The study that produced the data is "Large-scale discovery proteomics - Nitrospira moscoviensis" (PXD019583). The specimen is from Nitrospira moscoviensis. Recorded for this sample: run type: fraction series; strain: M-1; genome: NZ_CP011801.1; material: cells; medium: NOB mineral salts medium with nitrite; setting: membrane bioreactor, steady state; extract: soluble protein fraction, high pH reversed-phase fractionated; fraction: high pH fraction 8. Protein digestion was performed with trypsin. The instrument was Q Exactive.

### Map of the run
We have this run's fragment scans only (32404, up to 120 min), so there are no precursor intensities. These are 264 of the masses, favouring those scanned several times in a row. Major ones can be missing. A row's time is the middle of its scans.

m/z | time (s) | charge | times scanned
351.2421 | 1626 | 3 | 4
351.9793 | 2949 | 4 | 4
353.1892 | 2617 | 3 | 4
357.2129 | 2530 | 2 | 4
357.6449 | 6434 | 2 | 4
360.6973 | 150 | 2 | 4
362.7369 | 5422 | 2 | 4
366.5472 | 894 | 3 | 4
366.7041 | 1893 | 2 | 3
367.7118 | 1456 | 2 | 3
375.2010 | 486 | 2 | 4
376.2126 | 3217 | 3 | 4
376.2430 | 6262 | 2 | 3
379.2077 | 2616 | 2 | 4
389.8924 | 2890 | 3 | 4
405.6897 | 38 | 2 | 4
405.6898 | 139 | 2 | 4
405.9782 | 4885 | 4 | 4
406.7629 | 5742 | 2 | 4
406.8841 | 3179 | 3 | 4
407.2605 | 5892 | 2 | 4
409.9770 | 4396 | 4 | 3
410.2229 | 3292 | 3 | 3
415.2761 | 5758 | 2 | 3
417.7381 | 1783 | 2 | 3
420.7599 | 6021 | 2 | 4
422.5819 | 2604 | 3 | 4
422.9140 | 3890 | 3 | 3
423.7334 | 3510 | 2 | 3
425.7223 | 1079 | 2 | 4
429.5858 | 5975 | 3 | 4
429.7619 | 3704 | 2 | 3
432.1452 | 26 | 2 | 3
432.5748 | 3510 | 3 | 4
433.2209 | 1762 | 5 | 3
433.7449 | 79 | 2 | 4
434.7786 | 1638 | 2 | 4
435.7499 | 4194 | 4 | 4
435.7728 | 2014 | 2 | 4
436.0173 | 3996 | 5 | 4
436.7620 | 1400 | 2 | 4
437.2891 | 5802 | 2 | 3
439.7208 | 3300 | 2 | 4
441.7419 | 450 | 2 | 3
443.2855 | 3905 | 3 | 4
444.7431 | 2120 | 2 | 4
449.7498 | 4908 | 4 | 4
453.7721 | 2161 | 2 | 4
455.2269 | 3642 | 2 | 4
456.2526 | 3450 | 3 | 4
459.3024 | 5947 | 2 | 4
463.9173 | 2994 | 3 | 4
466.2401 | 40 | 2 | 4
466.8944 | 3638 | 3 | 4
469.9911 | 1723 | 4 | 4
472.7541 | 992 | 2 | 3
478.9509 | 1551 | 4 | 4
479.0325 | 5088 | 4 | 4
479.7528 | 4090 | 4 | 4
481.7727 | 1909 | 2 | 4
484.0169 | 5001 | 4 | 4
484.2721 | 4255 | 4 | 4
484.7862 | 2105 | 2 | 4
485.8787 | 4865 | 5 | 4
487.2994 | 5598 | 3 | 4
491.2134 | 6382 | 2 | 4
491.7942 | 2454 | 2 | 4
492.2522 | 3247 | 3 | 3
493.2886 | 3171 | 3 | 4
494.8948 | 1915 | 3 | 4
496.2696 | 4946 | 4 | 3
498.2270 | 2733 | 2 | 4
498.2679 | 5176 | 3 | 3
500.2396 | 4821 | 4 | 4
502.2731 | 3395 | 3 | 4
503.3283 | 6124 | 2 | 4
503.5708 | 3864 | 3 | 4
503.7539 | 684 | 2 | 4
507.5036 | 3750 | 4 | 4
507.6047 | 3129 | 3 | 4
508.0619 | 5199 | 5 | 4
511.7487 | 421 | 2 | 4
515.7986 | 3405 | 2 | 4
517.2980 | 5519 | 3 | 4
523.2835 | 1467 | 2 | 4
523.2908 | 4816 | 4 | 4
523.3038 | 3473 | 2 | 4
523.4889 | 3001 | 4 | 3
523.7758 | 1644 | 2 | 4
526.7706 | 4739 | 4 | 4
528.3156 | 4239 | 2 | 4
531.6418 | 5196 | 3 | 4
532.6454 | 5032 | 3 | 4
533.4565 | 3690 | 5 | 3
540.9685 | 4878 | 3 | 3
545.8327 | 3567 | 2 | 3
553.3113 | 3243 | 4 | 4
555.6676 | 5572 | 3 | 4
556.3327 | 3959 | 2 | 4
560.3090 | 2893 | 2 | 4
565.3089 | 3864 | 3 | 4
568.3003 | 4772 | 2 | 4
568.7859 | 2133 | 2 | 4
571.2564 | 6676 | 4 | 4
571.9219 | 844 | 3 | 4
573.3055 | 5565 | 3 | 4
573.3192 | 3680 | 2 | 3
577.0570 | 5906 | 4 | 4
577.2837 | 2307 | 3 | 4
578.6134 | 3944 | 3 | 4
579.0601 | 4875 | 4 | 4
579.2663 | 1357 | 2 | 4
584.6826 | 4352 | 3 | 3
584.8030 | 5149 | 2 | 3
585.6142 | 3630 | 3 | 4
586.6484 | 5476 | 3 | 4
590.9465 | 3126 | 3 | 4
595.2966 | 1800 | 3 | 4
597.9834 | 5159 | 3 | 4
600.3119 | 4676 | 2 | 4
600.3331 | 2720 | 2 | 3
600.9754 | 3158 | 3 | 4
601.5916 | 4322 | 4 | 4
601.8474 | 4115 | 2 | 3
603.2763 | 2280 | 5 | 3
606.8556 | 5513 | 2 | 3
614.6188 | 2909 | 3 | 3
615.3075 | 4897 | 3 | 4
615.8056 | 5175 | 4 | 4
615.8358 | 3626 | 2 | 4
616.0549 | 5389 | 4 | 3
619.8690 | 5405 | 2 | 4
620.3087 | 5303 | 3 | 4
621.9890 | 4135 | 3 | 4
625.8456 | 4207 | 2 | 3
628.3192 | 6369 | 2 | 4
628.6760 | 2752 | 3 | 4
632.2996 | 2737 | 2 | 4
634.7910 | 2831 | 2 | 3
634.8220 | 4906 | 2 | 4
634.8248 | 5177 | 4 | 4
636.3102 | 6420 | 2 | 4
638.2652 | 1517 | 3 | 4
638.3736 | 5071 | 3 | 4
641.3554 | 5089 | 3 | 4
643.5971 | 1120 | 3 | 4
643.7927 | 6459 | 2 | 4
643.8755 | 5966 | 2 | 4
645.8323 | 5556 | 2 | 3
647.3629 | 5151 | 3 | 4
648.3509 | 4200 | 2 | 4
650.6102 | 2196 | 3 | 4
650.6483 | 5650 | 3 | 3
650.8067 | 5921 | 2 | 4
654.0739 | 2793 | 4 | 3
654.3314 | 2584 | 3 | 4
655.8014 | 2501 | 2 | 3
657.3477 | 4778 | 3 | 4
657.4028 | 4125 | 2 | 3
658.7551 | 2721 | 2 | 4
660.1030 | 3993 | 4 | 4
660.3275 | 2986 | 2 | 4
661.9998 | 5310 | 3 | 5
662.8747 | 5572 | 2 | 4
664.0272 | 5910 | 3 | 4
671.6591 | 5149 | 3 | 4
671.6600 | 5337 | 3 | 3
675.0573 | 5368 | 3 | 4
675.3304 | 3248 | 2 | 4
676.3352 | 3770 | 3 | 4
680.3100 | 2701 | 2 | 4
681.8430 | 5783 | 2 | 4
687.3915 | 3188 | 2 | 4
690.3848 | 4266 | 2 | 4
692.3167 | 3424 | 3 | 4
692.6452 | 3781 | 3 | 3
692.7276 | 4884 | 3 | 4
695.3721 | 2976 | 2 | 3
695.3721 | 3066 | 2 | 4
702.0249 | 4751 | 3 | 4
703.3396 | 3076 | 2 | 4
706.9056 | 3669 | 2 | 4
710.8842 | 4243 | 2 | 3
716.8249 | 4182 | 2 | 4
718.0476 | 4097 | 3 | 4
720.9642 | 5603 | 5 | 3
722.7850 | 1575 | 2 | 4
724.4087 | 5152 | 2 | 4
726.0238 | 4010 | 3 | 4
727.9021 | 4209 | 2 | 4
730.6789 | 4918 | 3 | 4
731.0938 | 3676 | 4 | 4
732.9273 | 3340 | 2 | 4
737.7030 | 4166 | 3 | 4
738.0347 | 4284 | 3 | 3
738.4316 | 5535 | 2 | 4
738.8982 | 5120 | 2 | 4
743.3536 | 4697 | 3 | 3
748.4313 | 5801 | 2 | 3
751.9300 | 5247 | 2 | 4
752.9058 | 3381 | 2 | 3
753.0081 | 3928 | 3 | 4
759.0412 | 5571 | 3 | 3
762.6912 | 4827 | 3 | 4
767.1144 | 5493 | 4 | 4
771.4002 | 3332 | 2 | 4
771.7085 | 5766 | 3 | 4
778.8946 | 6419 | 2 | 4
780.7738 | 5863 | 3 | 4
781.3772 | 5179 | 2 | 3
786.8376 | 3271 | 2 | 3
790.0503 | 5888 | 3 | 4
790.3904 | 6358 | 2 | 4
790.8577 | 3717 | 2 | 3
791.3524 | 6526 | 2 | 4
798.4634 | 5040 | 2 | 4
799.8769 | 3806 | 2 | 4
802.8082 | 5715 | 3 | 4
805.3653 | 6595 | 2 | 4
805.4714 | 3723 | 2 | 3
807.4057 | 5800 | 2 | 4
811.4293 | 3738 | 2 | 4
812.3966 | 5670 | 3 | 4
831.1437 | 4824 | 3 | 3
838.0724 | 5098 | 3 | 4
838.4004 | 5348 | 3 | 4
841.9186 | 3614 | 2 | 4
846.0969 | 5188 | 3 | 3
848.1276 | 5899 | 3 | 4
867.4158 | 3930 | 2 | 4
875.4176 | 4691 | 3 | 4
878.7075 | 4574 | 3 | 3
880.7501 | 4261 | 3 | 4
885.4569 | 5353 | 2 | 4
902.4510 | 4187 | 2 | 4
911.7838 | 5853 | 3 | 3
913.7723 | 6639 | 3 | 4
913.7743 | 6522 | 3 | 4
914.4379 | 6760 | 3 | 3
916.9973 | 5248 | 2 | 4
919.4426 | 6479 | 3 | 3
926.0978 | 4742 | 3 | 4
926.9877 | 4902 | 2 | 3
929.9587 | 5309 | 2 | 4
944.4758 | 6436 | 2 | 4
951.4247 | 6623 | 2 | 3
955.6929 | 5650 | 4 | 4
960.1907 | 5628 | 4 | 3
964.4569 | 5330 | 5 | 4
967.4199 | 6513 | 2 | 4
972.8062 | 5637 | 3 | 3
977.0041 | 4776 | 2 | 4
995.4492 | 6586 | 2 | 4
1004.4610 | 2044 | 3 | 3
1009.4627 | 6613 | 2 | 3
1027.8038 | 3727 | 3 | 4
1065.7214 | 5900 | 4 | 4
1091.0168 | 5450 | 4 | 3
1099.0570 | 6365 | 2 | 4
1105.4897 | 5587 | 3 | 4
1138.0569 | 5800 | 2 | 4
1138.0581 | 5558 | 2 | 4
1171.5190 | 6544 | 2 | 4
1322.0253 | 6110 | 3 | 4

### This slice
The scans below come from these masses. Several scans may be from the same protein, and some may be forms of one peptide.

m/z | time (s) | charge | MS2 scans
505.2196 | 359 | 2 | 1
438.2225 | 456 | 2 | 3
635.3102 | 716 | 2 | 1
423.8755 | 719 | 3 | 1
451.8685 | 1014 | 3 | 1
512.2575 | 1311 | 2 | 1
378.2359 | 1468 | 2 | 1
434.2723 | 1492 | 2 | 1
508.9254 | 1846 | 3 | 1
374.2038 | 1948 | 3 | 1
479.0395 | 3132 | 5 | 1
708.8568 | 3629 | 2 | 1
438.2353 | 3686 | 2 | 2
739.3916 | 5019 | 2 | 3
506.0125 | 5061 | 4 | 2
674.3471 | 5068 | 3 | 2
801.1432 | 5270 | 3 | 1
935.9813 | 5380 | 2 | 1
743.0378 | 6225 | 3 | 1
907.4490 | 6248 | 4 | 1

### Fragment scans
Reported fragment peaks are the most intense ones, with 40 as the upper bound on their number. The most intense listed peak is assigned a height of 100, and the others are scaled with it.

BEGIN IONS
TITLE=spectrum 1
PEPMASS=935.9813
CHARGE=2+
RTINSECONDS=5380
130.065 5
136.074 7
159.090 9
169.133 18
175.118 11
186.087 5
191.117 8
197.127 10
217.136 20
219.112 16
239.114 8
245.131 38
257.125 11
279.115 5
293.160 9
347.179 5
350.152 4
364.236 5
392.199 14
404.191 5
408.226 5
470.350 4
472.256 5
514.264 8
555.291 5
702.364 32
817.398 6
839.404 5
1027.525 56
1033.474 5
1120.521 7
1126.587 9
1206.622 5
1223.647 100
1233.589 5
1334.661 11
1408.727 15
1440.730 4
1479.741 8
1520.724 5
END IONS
Top hit: LMFAGQPVPLDNWQVR
ID confidence: 99%
Fragment assignments: 1223.65 (y10) | 1027.53 (y8) | 245.13 (b2) | 702.36 (y5) | 217.14 (a2) | 169.13 (int. PV-CO) | 219.11 (int. FA) | 1408.73 (y12) | 392.20 (b3) | 1334.66 (y11-NH3) | 175.12 (y1) | 257.13 (int. AGQ) | 197.13 (int. PV) | 1126.59 (y9) | 159.09 (imm W) | 514.26 (y8 2+) | 191.12 (int. FA-CO) | 1479.74 (y13) | 817.40 (y6) | 1206.62 (y10-NH3) | 279.12 (int. MF) | 186.09 (int. GQ) | 555.29 (y9-NH3 2+) | 404.19 (int. FAGQ) | 350.15 (int. MFA)
Likely interfering peptide: LLHTLMNESM[+15.9949]VWTLSGHTFWTER [z=3] - 839.40 (y6) | 1033.47 (y8) | 1233.59 (y10) | 1520.72 (y12)

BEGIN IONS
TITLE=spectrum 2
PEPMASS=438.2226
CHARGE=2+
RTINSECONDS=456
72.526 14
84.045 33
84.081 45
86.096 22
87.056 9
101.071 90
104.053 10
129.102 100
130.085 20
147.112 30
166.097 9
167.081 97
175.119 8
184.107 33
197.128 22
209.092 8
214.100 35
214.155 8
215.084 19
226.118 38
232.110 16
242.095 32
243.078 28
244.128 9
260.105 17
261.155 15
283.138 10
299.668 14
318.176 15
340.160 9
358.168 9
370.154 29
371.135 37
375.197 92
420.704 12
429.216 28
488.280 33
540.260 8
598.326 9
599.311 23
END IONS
Top hit: QMQIGGNK
ID confidence: 99%
Fragment assignments: 129.10 (y1-H2O) | 375.20 (y4) | 101.07 (a1) | 84.08 (imm K-NH3) | 371.14 (b3-NH3) | 84.05 (imm Q-NH3) | 488.28 (y5) | 242.10 (b2-H2O) | 147.11 (y1) | 370.15 (b3-H2O) | 429.22 (precursor-H2O 2+) | 243.08 (b2-NH3) | 599.31 (y6-NH3) | 86.10 (imm L/I) | 130.09 (y1-NH3) | 260.11 (b2) | 232.11 (a2) | 261.16 (y2) | 318.18 (y3) | 104.05 (imm M) | 87.06 (imm N) | 244.13 (y2-NH3) | 358.17 (y4-NH3) | 540.26 (b5-H2O)

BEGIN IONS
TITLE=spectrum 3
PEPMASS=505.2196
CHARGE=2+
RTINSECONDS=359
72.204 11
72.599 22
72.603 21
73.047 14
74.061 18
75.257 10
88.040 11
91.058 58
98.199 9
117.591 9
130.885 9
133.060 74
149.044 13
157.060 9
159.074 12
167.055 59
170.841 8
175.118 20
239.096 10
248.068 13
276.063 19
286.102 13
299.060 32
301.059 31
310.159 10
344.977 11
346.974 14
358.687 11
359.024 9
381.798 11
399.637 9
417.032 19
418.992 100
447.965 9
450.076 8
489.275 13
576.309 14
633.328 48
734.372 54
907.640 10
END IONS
Top hit: DC[+57.0215]TGSTNVR
ID confidence: 99%
Fragment assignments: 734.37 (y7) | 633.33 (y6) | 175.12 (y1) | 276.06 (b2) | 74.06 (imm T) | 576.31 (y5) | 248.07 (a2) | 489.28 (y4) | 358.69 (y7-H2O 2+) | 88.04 (a1)

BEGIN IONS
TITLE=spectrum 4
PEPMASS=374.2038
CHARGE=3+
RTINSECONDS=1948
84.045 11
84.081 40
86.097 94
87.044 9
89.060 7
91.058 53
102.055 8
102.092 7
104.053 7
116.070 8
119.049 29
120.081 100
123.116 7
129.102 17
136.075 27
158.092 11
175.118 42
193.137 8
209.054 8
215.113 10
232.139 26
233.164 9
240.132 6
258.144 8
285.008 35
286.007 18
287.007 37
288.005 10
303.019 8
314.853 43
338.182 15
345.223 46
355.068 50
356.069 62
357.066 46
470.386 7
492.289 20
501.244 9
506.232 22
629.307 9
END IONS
Top hit: KEEEIFLGR
ID confidence: 99%
Fragment assignments: 120.08 (imm F) | 86.10 (imm L/I) | 345.22 (y3) | 175.12 (y1) | 84.08 (imm K-NH3) | 232.14 (y2) | 492.29 (y4) | 158.09 (y1-NH3) | 84.05 (imm E-H2O) | 215.11 (y2-NH3) | 629.31 (b5) | 102.06 (imm E) | 258.14 (b2) | 240.13 (b2-H2O)

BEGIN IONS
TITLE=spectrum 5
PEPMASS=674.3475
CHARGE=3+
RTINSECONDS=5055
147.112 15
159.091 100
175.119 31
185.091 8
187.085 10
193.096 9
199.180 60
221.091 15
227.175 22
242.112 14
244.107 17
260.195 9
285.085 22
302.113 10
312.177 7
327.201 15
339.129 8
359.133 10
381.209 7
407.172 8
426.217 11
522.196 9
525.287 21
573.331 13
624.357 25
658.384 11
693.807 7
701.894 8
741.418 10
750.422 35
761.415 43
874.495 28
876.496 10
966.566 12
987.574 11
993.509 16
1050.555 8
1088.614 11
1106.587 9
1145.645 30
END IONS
Top hit: YGWDPSGIGTLLHVVNHR
ID confidence: 99%
Fragment assignments: 159.09 (imm W) | 199.18 (int. LL-CO) | 761.42 (y6) | 750.42 (y14 2+) | 175.12 (y1) | 1145.65 (y10) | 874.50 (y7) | 624.36 (y5) | 227.18 (int. LL) | 525.29 (y4) | 244.11 (int. GW) | 221.09 (b2) | 242.11 (int. PSG) | 573.33 (y10 2+) | 426.22 (y3) | 1088.61 (y9) | 987.57 (y8) | 658.38 (y12 2+) | 302.11 (int. WD) | 359.13 (int. GWD) | 741.42 (y14-H2O 2+) | 193.10 (a2) | 522.20 (b4) | 701.89 (y13 2+) | 407.17 (b3) | 185.09 (int. PS) | 381.21 (y6 2+) | 312.18 (y2)

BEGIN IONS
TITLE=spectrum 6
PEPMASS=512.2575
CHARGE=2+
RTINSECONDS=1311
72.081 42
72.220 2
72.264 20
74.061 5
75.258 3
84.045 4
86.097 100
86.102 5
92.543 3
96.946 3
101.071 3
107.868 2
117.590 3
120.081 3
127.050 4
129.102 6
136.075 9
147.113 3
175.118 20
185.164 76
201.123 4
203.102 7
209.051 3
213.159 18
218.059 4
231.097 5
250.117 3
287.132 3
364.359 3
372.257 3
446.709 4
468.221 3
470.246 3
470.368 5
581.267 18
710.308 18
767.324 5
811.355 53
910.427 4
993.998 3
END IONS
Top hit: LVTENYER
ID confidence: 99%
Fragment assignments: 86.10 (imm L/I) | 185.16 (a2) | 811.36 (y6) | 72.08 (imm V) | 175.12 (y1) | 213.16 (b2) | 710.31 (y5) | 581.27 (y4) | 136.08 (imm Y) | 203.10 (int. TE-CO) | 231.10 (int. TE) | 74.06 (imm T) | 201.12 (int. VT) | 446.71 (y7-H2O 2+) | 84.05 (imm E-H2O) | 910.43 (y7) | 287.13 (y2-NH3)

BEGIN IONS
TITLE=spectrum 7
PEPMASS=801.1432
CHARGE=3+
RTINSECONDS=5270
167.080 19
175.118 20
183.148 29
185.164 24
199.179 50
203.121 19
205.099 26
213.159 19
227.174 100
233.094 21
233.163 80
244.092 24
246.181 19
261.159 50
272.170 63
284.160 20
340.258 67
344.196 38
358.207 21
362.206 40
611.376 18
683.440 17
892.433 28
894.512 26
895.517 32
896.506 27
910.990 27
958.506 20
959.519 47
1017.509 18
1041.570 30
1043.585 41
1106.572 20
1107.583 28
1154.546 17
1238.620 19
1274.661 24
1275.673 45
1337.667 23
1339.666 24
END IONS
Top hit: ILLIKPSSLGDIVHTMPVVAAVK
ID confidence: 60%
Fragment assignments: 227.17 (b2) | 340.26 (b3) | 199.18 (a2) | 910.99 (y18 2+) | 246.18 (y2) | 683.44 (y7)

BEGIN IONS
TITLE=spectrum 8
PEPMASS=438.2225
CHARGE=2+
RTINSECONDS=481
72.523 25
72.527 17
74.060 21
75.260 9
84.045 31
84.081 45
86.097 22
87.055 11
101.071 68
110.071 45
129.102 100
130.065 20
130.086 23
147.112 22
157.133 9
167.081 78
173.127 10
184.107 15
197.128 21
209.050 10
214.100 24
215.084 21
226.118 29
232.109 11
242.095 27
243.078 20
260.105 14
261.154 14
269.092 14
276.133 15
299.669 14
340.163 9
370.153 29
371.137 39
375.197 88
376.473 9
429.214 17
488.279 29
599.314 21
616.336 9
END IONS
The same precursor as scan 2 and at about the same time. Recurring here: that scan's b2, y1, y2, y4 and y5.
Top hit: QMQIGGNK
ID confidence: 99%
Fragment assignments: 129.10 (y1-H2O) | 375.20 (y4) | 101.07 (a1) | 84.08 (imm K-NH3) | 371.14 (b3-NH3) | 84.05 (imm Q-NH3) | 370.15 (b3-H2O) | 488.28 (y5) | 242.10 (b2-H2O) | 130.09 (y1-NH3) | 147.11 (y1) | 86.10 (imm L/I) | 599.31 (y6-NH3) | 243.08 (b2-NH3) | 429.21 (precursor-H2O 2+) | 260.11 (b2) | 261.15 (y2) | 232.11 (a2) | 87.06 (imm N) | 616.34 (y6)

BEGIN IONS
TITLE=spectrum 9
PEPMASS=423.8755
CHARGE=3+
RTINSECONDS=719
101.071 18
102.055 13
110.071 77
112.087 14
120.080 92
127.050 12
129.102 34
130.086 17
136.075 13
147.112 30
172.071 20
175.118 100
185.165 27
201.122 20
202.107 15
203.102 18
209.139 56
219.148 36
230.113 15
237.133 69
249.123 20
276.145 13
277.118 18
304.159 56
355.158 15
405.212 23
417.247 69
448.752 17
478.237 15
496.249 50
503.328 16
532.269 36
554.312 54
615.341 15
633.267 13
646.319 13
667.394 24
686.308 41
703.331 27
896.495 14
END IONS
Top hit: HVTTGAGNDLER
ID confidence: 99%
Fragment assignments: 175.12 (y1) | 110.07 (imm H) | 237.13 (b2) | 417.25 (y3) | 209.14 (a2) | 304.16 (y2) | 496.25 (b5) | 686.31 (y6-NH3) | 532.27 (y4) | 703.33 (y6) | 172.07 (int. GN) | 201.12 (int. VT) | 203.10 (int. TT) | 230.11 (int. TGA) | 478.24 (b5-H2O) | 112.09 (imm R-NH3) | 102.06 (imm E) | 646.32 (y5)

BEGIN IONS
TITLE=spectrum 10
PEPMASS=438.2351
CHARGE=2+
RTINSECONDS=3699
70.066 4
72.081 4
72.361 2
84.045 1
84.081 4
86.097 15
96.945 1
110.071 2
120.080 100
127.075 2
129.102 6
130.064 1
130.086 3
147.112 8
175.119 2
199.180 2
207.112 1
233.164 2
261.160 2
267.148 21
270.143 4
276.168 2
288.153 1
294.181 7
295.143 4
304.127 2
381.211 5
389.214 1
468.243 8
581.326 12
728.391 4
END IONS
Top hit: FFLSSFK
ID confidence: 99%
Fragment assignments: 120.08 (imm F) | 267.15 (a2) | 86.10 (imm L/I) | 581.33 (y5) | 147.11 (y1) | 468.24 (y4) | 294.18 (y2) | 129.10 (y1-H2O) | 381.21 (y3) | 270.14 (int. LSS-H2O) | 728.39 (y6) | 295.14 (b2) | 84.08 (imm K-NH3) | 130.09 (y1-NH3) | 233.16 (int. FL-CO) | 261.16 (int. FL) | 276.17 (y2-H2O) | 288.15 (int. LSS)

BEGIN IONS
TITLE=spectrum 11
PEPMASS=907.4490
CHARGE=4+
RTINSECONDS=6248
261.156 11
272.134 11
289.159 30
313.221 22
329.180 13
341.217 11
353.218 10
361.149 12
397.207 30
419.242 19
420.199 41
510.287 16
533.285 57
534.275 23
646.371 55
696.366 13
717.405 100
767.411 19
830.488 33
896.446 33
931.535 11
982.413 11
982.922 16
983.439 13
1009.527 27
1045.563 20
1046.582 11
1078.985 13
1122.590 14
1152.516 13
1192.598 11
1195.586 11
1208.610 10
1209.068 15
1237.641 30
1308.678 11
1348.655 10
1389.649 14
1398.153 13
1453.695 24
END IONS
Top hit: ALGVTMQLPTDDRHNYSQEFLYNTLAILMGGR as its M+2 isotope
ID confidence: 90%
Fragment assignments: 717.41 (y7) | 533.29 (y5) | 646.37 (y6) | 420.20 (y4) | 830.49 (y8) | 289.16 (y3) | 1453.70 (y25-H2O 2+) | 313.22 (a4) | 1209.07 (b21 2+) | 1389.65 (b24-NH3 2+) | 1398.15 (b24 2+) | 329.18 (int. NTL) | 272.13 (y3-NH3) | 341.22 (b4) | 931.54 (y9) | 1348.66 (y23-H2O 2+)

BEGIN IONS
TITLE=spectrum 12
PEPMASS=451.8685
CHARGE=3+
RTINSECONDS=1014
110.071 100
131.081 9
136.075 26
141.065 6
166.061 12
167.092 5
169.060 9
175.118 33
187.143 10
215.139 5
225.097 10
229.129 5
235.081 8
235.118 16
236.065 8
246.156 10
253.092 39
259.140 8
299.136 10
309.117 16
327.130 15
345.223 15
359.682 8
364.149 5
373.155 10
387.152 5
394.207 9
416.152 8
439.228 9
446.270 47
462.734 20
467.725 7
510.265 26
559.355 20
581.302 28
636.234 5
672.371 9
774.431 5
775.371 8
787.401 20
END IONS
Top hit: DHYYGHAAYTR
ID confidence: 99%
Fragment assignments: 110.07 (imm H) | 253.09 (b2) | 175.12 (y1) | 581.30 (y5) | 510.27 (y4) | 136.08 (imm Y) | 327.13 (int. YY) | 225.10 (a2) | 299.14 (int. YY-CO) | 439.23 (y3) | 359.68 (y6 2+) | 235.08 (b2-H2O) | 416.15 (b3) | 259.14 (y2-NH3) | 636.23 (b5) | 387.15 (b6 2+)

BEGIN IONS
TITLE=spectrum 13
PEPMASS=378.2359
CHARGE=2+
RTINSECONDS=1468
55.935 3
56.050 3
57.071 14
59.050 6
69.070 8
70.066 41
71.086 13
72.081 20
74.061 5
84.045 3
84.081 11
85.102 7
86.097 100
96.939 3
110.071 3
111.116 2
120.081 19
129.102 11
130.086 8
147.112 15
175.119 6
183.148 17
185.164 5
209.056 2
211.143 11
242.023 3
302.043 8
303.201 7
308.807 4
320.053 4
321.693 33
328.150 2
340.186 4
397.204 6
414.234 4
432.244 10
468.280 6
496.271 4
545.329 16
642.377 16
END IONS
Top hit: IPLEGVK
ID confidence: 99%
Fragment assignments: 86.10 (imm L/I) | 70.07 (imm P) | 321.69 (y6 2+) | 72.08 (imm V) | 183.15 (a2) | 642.38 (y6) | 545.33 (y5) | 147.11 (y1) | 84.08 (imm K-NH3) | 129.10 (y1-H2O) | 211.14 (b2) | 432.24 (y4) | 130.09 (y1-NH3) | 303.20 (y3) | 397.20 (int. PLEG) | 414.23 (y4-H2O) | 340.19 (int. PLE) | 496.27 (int. PLEGV) | 84.05 (imm E-H2O)

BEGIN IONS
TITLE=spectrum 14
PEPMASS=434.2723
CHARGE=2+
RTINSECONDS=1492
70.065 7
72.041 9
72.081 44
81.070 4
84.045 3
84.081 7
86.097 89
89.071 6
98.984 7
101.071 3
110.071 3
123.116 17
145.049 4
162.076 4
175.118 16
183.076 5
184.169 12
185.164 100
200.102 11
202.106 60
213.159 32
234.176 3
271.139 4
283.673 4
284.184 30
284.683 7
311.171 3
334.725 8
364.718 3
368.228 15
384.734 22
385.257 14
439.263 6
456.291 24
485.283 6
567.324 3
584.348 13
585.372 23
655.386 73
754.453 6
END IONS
Top hit: LVAQAPLR
ID confidence: 99%
Fragment assignments: 185.16 (a2) | 86.10 (imm L/I) | 655.39 (y6) | 72.08 (imm V) | 213.16 (b2) | 456.29 (y4) | 175.12 (y1) | 368.23 (y3-NH3) | 385.26 (y3) | 584.35 (y5) | 200.10 (int. AQ) | 70.07 (imm P) | 754.45 (y7) | 439.26 (y4-NH3) | 271.14 (int. AQA) | 101.07 (imm Q) | 84.05 (imm Q-NH3) | 567.32 (y5-NH3)

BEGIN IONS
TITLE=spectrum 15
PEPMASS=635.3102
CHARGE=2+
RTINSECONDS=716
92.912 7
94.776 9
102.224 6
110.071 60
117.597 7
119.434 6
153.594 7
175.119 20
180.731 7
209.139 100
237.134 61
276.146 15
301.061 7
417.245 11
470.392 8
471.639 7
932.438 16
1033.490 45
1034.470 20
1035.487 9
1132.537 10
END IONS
Same neutral mass as scan 9, at another charge and at about the same time. Recurring here: that scan's b2, y1 and y3.
Top hit: HVTTGAGNDLER
ID confidence: 90%
Fragment assignments: 209.14 (a2) | 237.13 (b2) | 110.07 (imm H) | 1033.49 (y10) | 175.12 (y1) | 932.44 (y9) | 417.25 (y3)

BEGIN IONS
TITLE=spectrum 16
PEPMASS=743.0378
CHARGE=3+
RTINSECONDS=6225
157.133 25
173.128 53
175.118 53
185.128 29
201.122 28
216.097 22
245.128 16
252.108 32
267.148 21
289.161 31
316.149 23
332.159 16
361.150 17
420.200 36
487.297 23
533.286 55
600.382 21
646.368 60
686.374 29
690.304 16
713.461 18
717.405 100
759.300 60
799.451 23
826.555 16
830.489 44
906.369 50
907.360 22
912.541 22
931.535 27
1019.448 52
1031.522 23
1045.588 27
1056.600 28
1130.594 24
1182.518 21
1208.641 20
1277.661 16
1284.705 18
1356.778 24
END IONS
Top hit: HNYSQEFLYNTLAILMGGR
ID confidence: 99%
Fragment assignments: 717.41 (y7) | 759.30 (b6) | 646.37 (y6) | 533.29 (y5) | 175.12 (y1) | 1019.45 (b8) | 906.37 (b7) | 830.49 (y8) | 420.20 (y4) | 252.11 (b2) | 289.16 (y3) | 185.13 (int. LA) | 931.54 (y9) | 157.13 (int. LA-CO) | 216.10 (int. SQ) | 1182.52 (b9) | 267.15 (y5 2+) | 1208.64 (y11) | 690.30 (b11-H2O 2+)
Likely interfering peptide: SIDLDDLLLALQR [z=2] - 201.12 (b2) | 316.15 (b3) | 487.30 (y4) | 600.38 (y5) | 713.46 (y6) | 1056.60 (y9) | 1284.71 (y11)

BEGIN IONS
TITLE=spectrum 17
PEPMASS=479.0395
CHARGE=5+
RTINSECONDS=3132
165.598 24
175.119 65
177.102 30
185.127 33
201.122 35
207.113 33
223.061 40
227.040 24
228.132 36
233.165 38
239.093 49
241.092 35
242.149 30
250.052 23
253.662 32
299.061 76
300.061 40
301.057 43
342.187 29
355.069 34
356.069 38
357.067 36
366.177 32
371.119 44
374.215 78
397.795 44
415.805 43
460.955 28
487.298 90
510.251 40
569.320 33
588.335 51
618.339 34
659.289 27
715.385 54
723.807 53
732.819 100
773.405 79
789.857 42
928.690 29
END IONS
Top hit: VMEQHHFHSTTELVPMLAQR
ID confidence: 90%
Fragment assignments: 732.82 (b12 2+) | 487.30 (y4) | 374.22 (y3) | 175.12 (y1) | 715.39 (y6) | 723.81 (b12-H2O 2+) | 618.34 (y5) | 342.19 (int. PML) | 659.29 (b11-H2O 2+)

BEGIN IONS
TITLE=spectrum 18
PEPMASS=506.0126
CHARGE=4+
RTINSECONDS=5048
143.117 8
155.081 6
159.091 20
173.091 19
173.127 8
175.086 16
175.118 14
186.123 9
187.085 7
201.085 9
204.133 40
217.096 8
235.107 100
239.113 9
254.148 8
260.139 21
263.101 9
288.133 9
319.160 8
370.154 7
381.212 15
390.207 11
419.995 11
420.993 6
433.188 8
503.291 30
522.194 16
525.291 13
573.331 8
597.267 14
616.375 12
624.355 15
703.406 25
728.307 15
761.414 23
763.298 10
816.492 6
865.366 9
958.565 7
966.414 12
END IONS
The same neutral mass as scan 5, at another charge and at about the same time. The peaks in common include that scan's b4, y1, y4, y5, y6, y6 2+ and y10 2+.
Top hit: YGWDPSGIGTLLHVVNHR
ID confidence: 90%
Fragment assignments: 761.41 (y6) | 159.09 (imm W) | 522.19 (b4) | 624.36 (y5) | 381.21 (y6 2+) | 175.12 (y1) | 525.29 (y4) | 763.30 (b7) | 573.33 (y10 2+)
Likely interfering peptide: AETAAIAALSILQSR [z=3] - 201.09 (b2) | 390.21 (y3) | 503.29 (y4) | 616.38 (y5) | 703.41 (y6) | 816.49 (y7) | 958.57 (y9)

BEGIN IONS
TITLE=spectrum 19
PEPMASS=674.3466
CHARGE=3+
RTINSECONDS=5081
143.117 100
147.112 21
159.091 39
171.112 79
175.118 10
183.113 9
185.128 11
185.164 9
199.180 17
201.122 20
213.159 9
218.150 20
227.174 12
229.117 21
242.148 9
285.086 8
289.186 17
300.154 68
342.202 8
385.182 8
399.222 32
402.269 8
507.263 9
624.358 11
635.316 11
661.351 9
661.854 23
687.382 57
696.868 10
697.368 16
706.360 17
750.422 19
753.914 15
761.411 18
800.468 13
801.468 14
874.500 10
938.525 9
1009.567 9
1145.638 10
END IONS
Same precursor as scan 5 and at about the same time. Recurring here: scan 5's y1, y5, y6, y7, y10 and y14 2+.
Top hit: YGWDPSGIGTLLHVVNHR
ID confidence: 90%
Fragment assignments: 159.09 (imm W) | 750.42 (y14 2+) | 761.41 (y6) | 624.36 (y5) | 1145.64 (y10) | 874.50 (y7) | 175.12 (y1)
Likely interfering peptide: GIEVIIAGAGGAAHLPGMLAAK [z=3] - 147.11 (y1) | 171.11 (b2) | 218.15 (y2) | 289.19 (y3) | 300.15 (b3) | 399.22 (b4) | 402.27 (y4) | 687.38 (y7) | 800.47 (y8) | 938.53 (b11) | 1009.57 (b12)

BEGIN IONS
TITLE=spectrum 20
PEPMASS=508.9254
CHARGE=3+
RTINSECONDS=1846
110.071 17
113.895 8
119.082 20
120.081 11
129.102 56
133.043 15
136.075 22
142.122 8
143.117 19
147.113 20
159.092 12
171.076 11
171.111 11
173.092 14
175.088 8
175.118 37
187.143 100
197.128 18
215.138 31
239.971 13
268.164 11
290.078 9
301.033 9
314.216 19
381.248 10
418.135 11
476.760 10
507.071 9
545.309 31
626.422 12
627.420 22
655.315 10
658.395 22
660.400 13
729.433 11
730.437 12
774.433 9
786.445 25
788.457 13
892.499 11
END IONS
Top hit: TLC[+57.0215]EQYALGQGKR as its M+1 isotope
ID confidence: 99%
Fragment assignments: 187.14 (a2) | 175.12 (y1) | 545.31 (y5) | 215.14 (b2) | 136.08 (imm Y) | 658.40 (y6) | 143.12 (int. LG-CO) | 197.13 (b2-H2O) | 133.04 (imm C(cam)) | 730.44 (y7 isotope) | 171.11 (int. LG) | 892.50 (y8) | 418.14 (int. C[+57.0215]EQ) | 729.43 (y7) | 655.32 (y11 2+) | 290.08 (int. C[+57.0215]E)

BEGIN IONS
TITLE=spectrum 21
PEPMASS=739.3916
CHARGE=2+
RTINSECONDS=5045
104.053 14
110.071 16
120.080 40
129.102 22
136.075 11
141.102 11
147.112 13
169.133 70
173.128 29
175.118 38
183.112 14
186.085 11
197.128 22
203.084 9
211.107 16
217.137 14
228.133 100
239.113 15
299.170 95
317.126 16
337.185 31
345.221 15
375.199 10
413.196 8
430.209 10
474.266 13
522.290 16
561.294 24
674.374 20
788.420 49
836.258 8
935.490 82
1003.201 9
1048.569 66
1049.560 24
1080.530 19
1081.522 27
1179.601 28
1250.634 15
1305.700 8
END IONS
Top hit: LNAMLFNLSEVAR
ID confidence: 99%
Fragment assignments: 228.13 (b2) | 299.17 (b3) | 935.49 (y8) | 1048.57 (y9) | 788.42 (y7) | 120.08 (imm F) | 175.12 (y1) | 1179.60 (y10) | 561.29 (y5) | 674.37 (y6) | 317.13 (int. NAM) | 211.11 (b2-NH3) | 345.22 (y3) | 1250.63 (y11) | 104.05 (imm M) | 474.27 (y4) | 186.09 (int. NA) | 375.20 (int. LFN) | 430.21 (b4) | 203.08 (int. AM)

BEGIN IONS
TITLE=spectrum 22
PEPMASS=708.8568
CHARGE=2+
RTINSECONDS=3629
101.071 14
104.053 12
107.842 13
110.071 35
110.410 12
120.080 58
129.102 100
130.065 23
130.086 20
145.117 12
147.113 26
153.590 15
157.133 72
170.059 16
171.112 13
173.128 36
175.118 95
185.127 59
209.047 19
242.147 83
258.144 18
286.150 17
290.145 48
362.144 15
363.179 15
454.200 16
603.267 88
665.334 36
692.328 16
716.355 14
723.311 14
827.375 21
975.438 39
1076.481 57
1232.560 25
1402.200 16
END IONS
Top hit: ALGVTMQLPTDDR
ID confidence: 99%
Fragment assignments: 175.12 (y1) | 603.27 (y5) | 242.15 (b3) | 157.13 (a2) | 185.13 (b2) | 1076.48 (y9) | 290.15 (y2) | 975.44 (y8) | 827.38 (y7-NH3) | 258.14 (int. GVT) | 101.07 (imm Q) | 716.36 (y6) | 171.11 (int. LG) | 104.05 (imm M)

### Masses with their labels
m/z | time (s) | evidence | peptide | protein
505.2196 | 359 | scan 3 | DC[+57.0215]TGSTNVR | Uncharacterized protein (A0A0K2GJ28)
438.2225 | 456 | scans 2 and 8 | QMQIGGNK | ftsH
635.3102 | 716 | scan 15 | HVTTGAGNDLER | ftsH
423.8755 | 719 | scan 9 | HVTTGAGNDLER | ftsH
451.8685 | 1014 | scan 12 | DHYYGHAAYTR | Uncharacterized protein (A0A0K2GJ28)
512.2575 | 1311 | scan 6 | LVTENYER | ftsH
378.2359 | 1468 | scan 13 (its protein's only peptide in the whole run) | IPLEGVK | dfrA (rests on one peptide)
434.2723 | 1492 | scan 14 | LVAQAPLR | HTH cro/C1-type domain-containing protein (A0A0K2GEX3)
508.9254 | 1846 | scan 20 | TLC[+57.0215]EQYALGQGKR as its M+1 isotope | Uncharacterized protein (A0A0K2GJ28)
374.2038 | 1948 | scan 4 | KEEEIFLGR | ftsH
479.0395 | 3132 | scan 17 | VMEQHHFHSTTELVPMLAQR | HTH cro/C1-type domain-containing protein (A0A0K2GEX3)
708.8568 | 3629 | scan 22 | ALGVTMQLPTDDR | ftsH
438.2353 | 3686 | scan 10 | FFLSSFK | Transglycosylase SLT domain-containing protein (A0A0K2G7B5)
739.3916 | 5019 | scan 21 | LNAMLFNLSEVAR | Uncharacterized protein (A0A0K2GJ28)
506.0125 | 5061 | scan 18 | YGWDPSGIGTLLHVVNHR | Uncharacterized protein (A0A0K2GJ28)
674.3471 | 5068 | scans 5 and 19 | YGWDPSGIGTLLHVVNHR | Uncharacterized protein (A0A0K2GJ28)
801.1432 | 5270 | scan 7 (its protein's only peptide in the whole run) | ILLIKPSSLGDIVHTMPVVAAVK (uncertain) | Putative Lipopolysaccharide heptosyltransferase II (A0A0K2GG45), if the peptide is right (rests on one peptide)
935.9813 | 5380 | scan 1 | LMFAGQPVPLDNWQVR | Transglycosylase SLT domain-containing protein (A0A0K2G7B5)
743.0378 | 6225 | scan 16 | HNYSQEFLYNTLAILMGGR | ftsH
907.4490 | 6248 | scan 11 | ALGVTMQLPTDDRHNYSQEFLYNTLAILMGGR as its M+2 isotope | ftsH

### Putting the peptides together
- Scans 1 and 10: 2 peptides of Transglycosylase SLT domain-containing protein (NITMOv2_0412, A0A0K2G7B5). These scans cover residues 74-80 and 85-100 of its 352 residues.
- Scans 2, 4, 6, 8, 9, 11, 15, 16 and 22: 7 peptides of ATP-dependent zinc metalloprotease FtsH (ftsH, A0A0K2GB75). These scans cover residues 125-132, 444-475, 484-495, 521-529 and 552-559 of its 603 residues.
- Scans 3, 5, 12, 18, 19, 20 and 21: 5 peptides of Uncharacterized protein (NITMOv2_4505, A0A0K2GJ28). These scans cover residues 184-196, 276-293 and 384-416 of its 421 residues.
- Scans 14 and 17: 2 peptides of HTH cro/C1-type domain-containing protein (NITMOv2_3106, A0A0K2GEX3). These scans cover residues 10-29 and 41-48 of its 105 residues.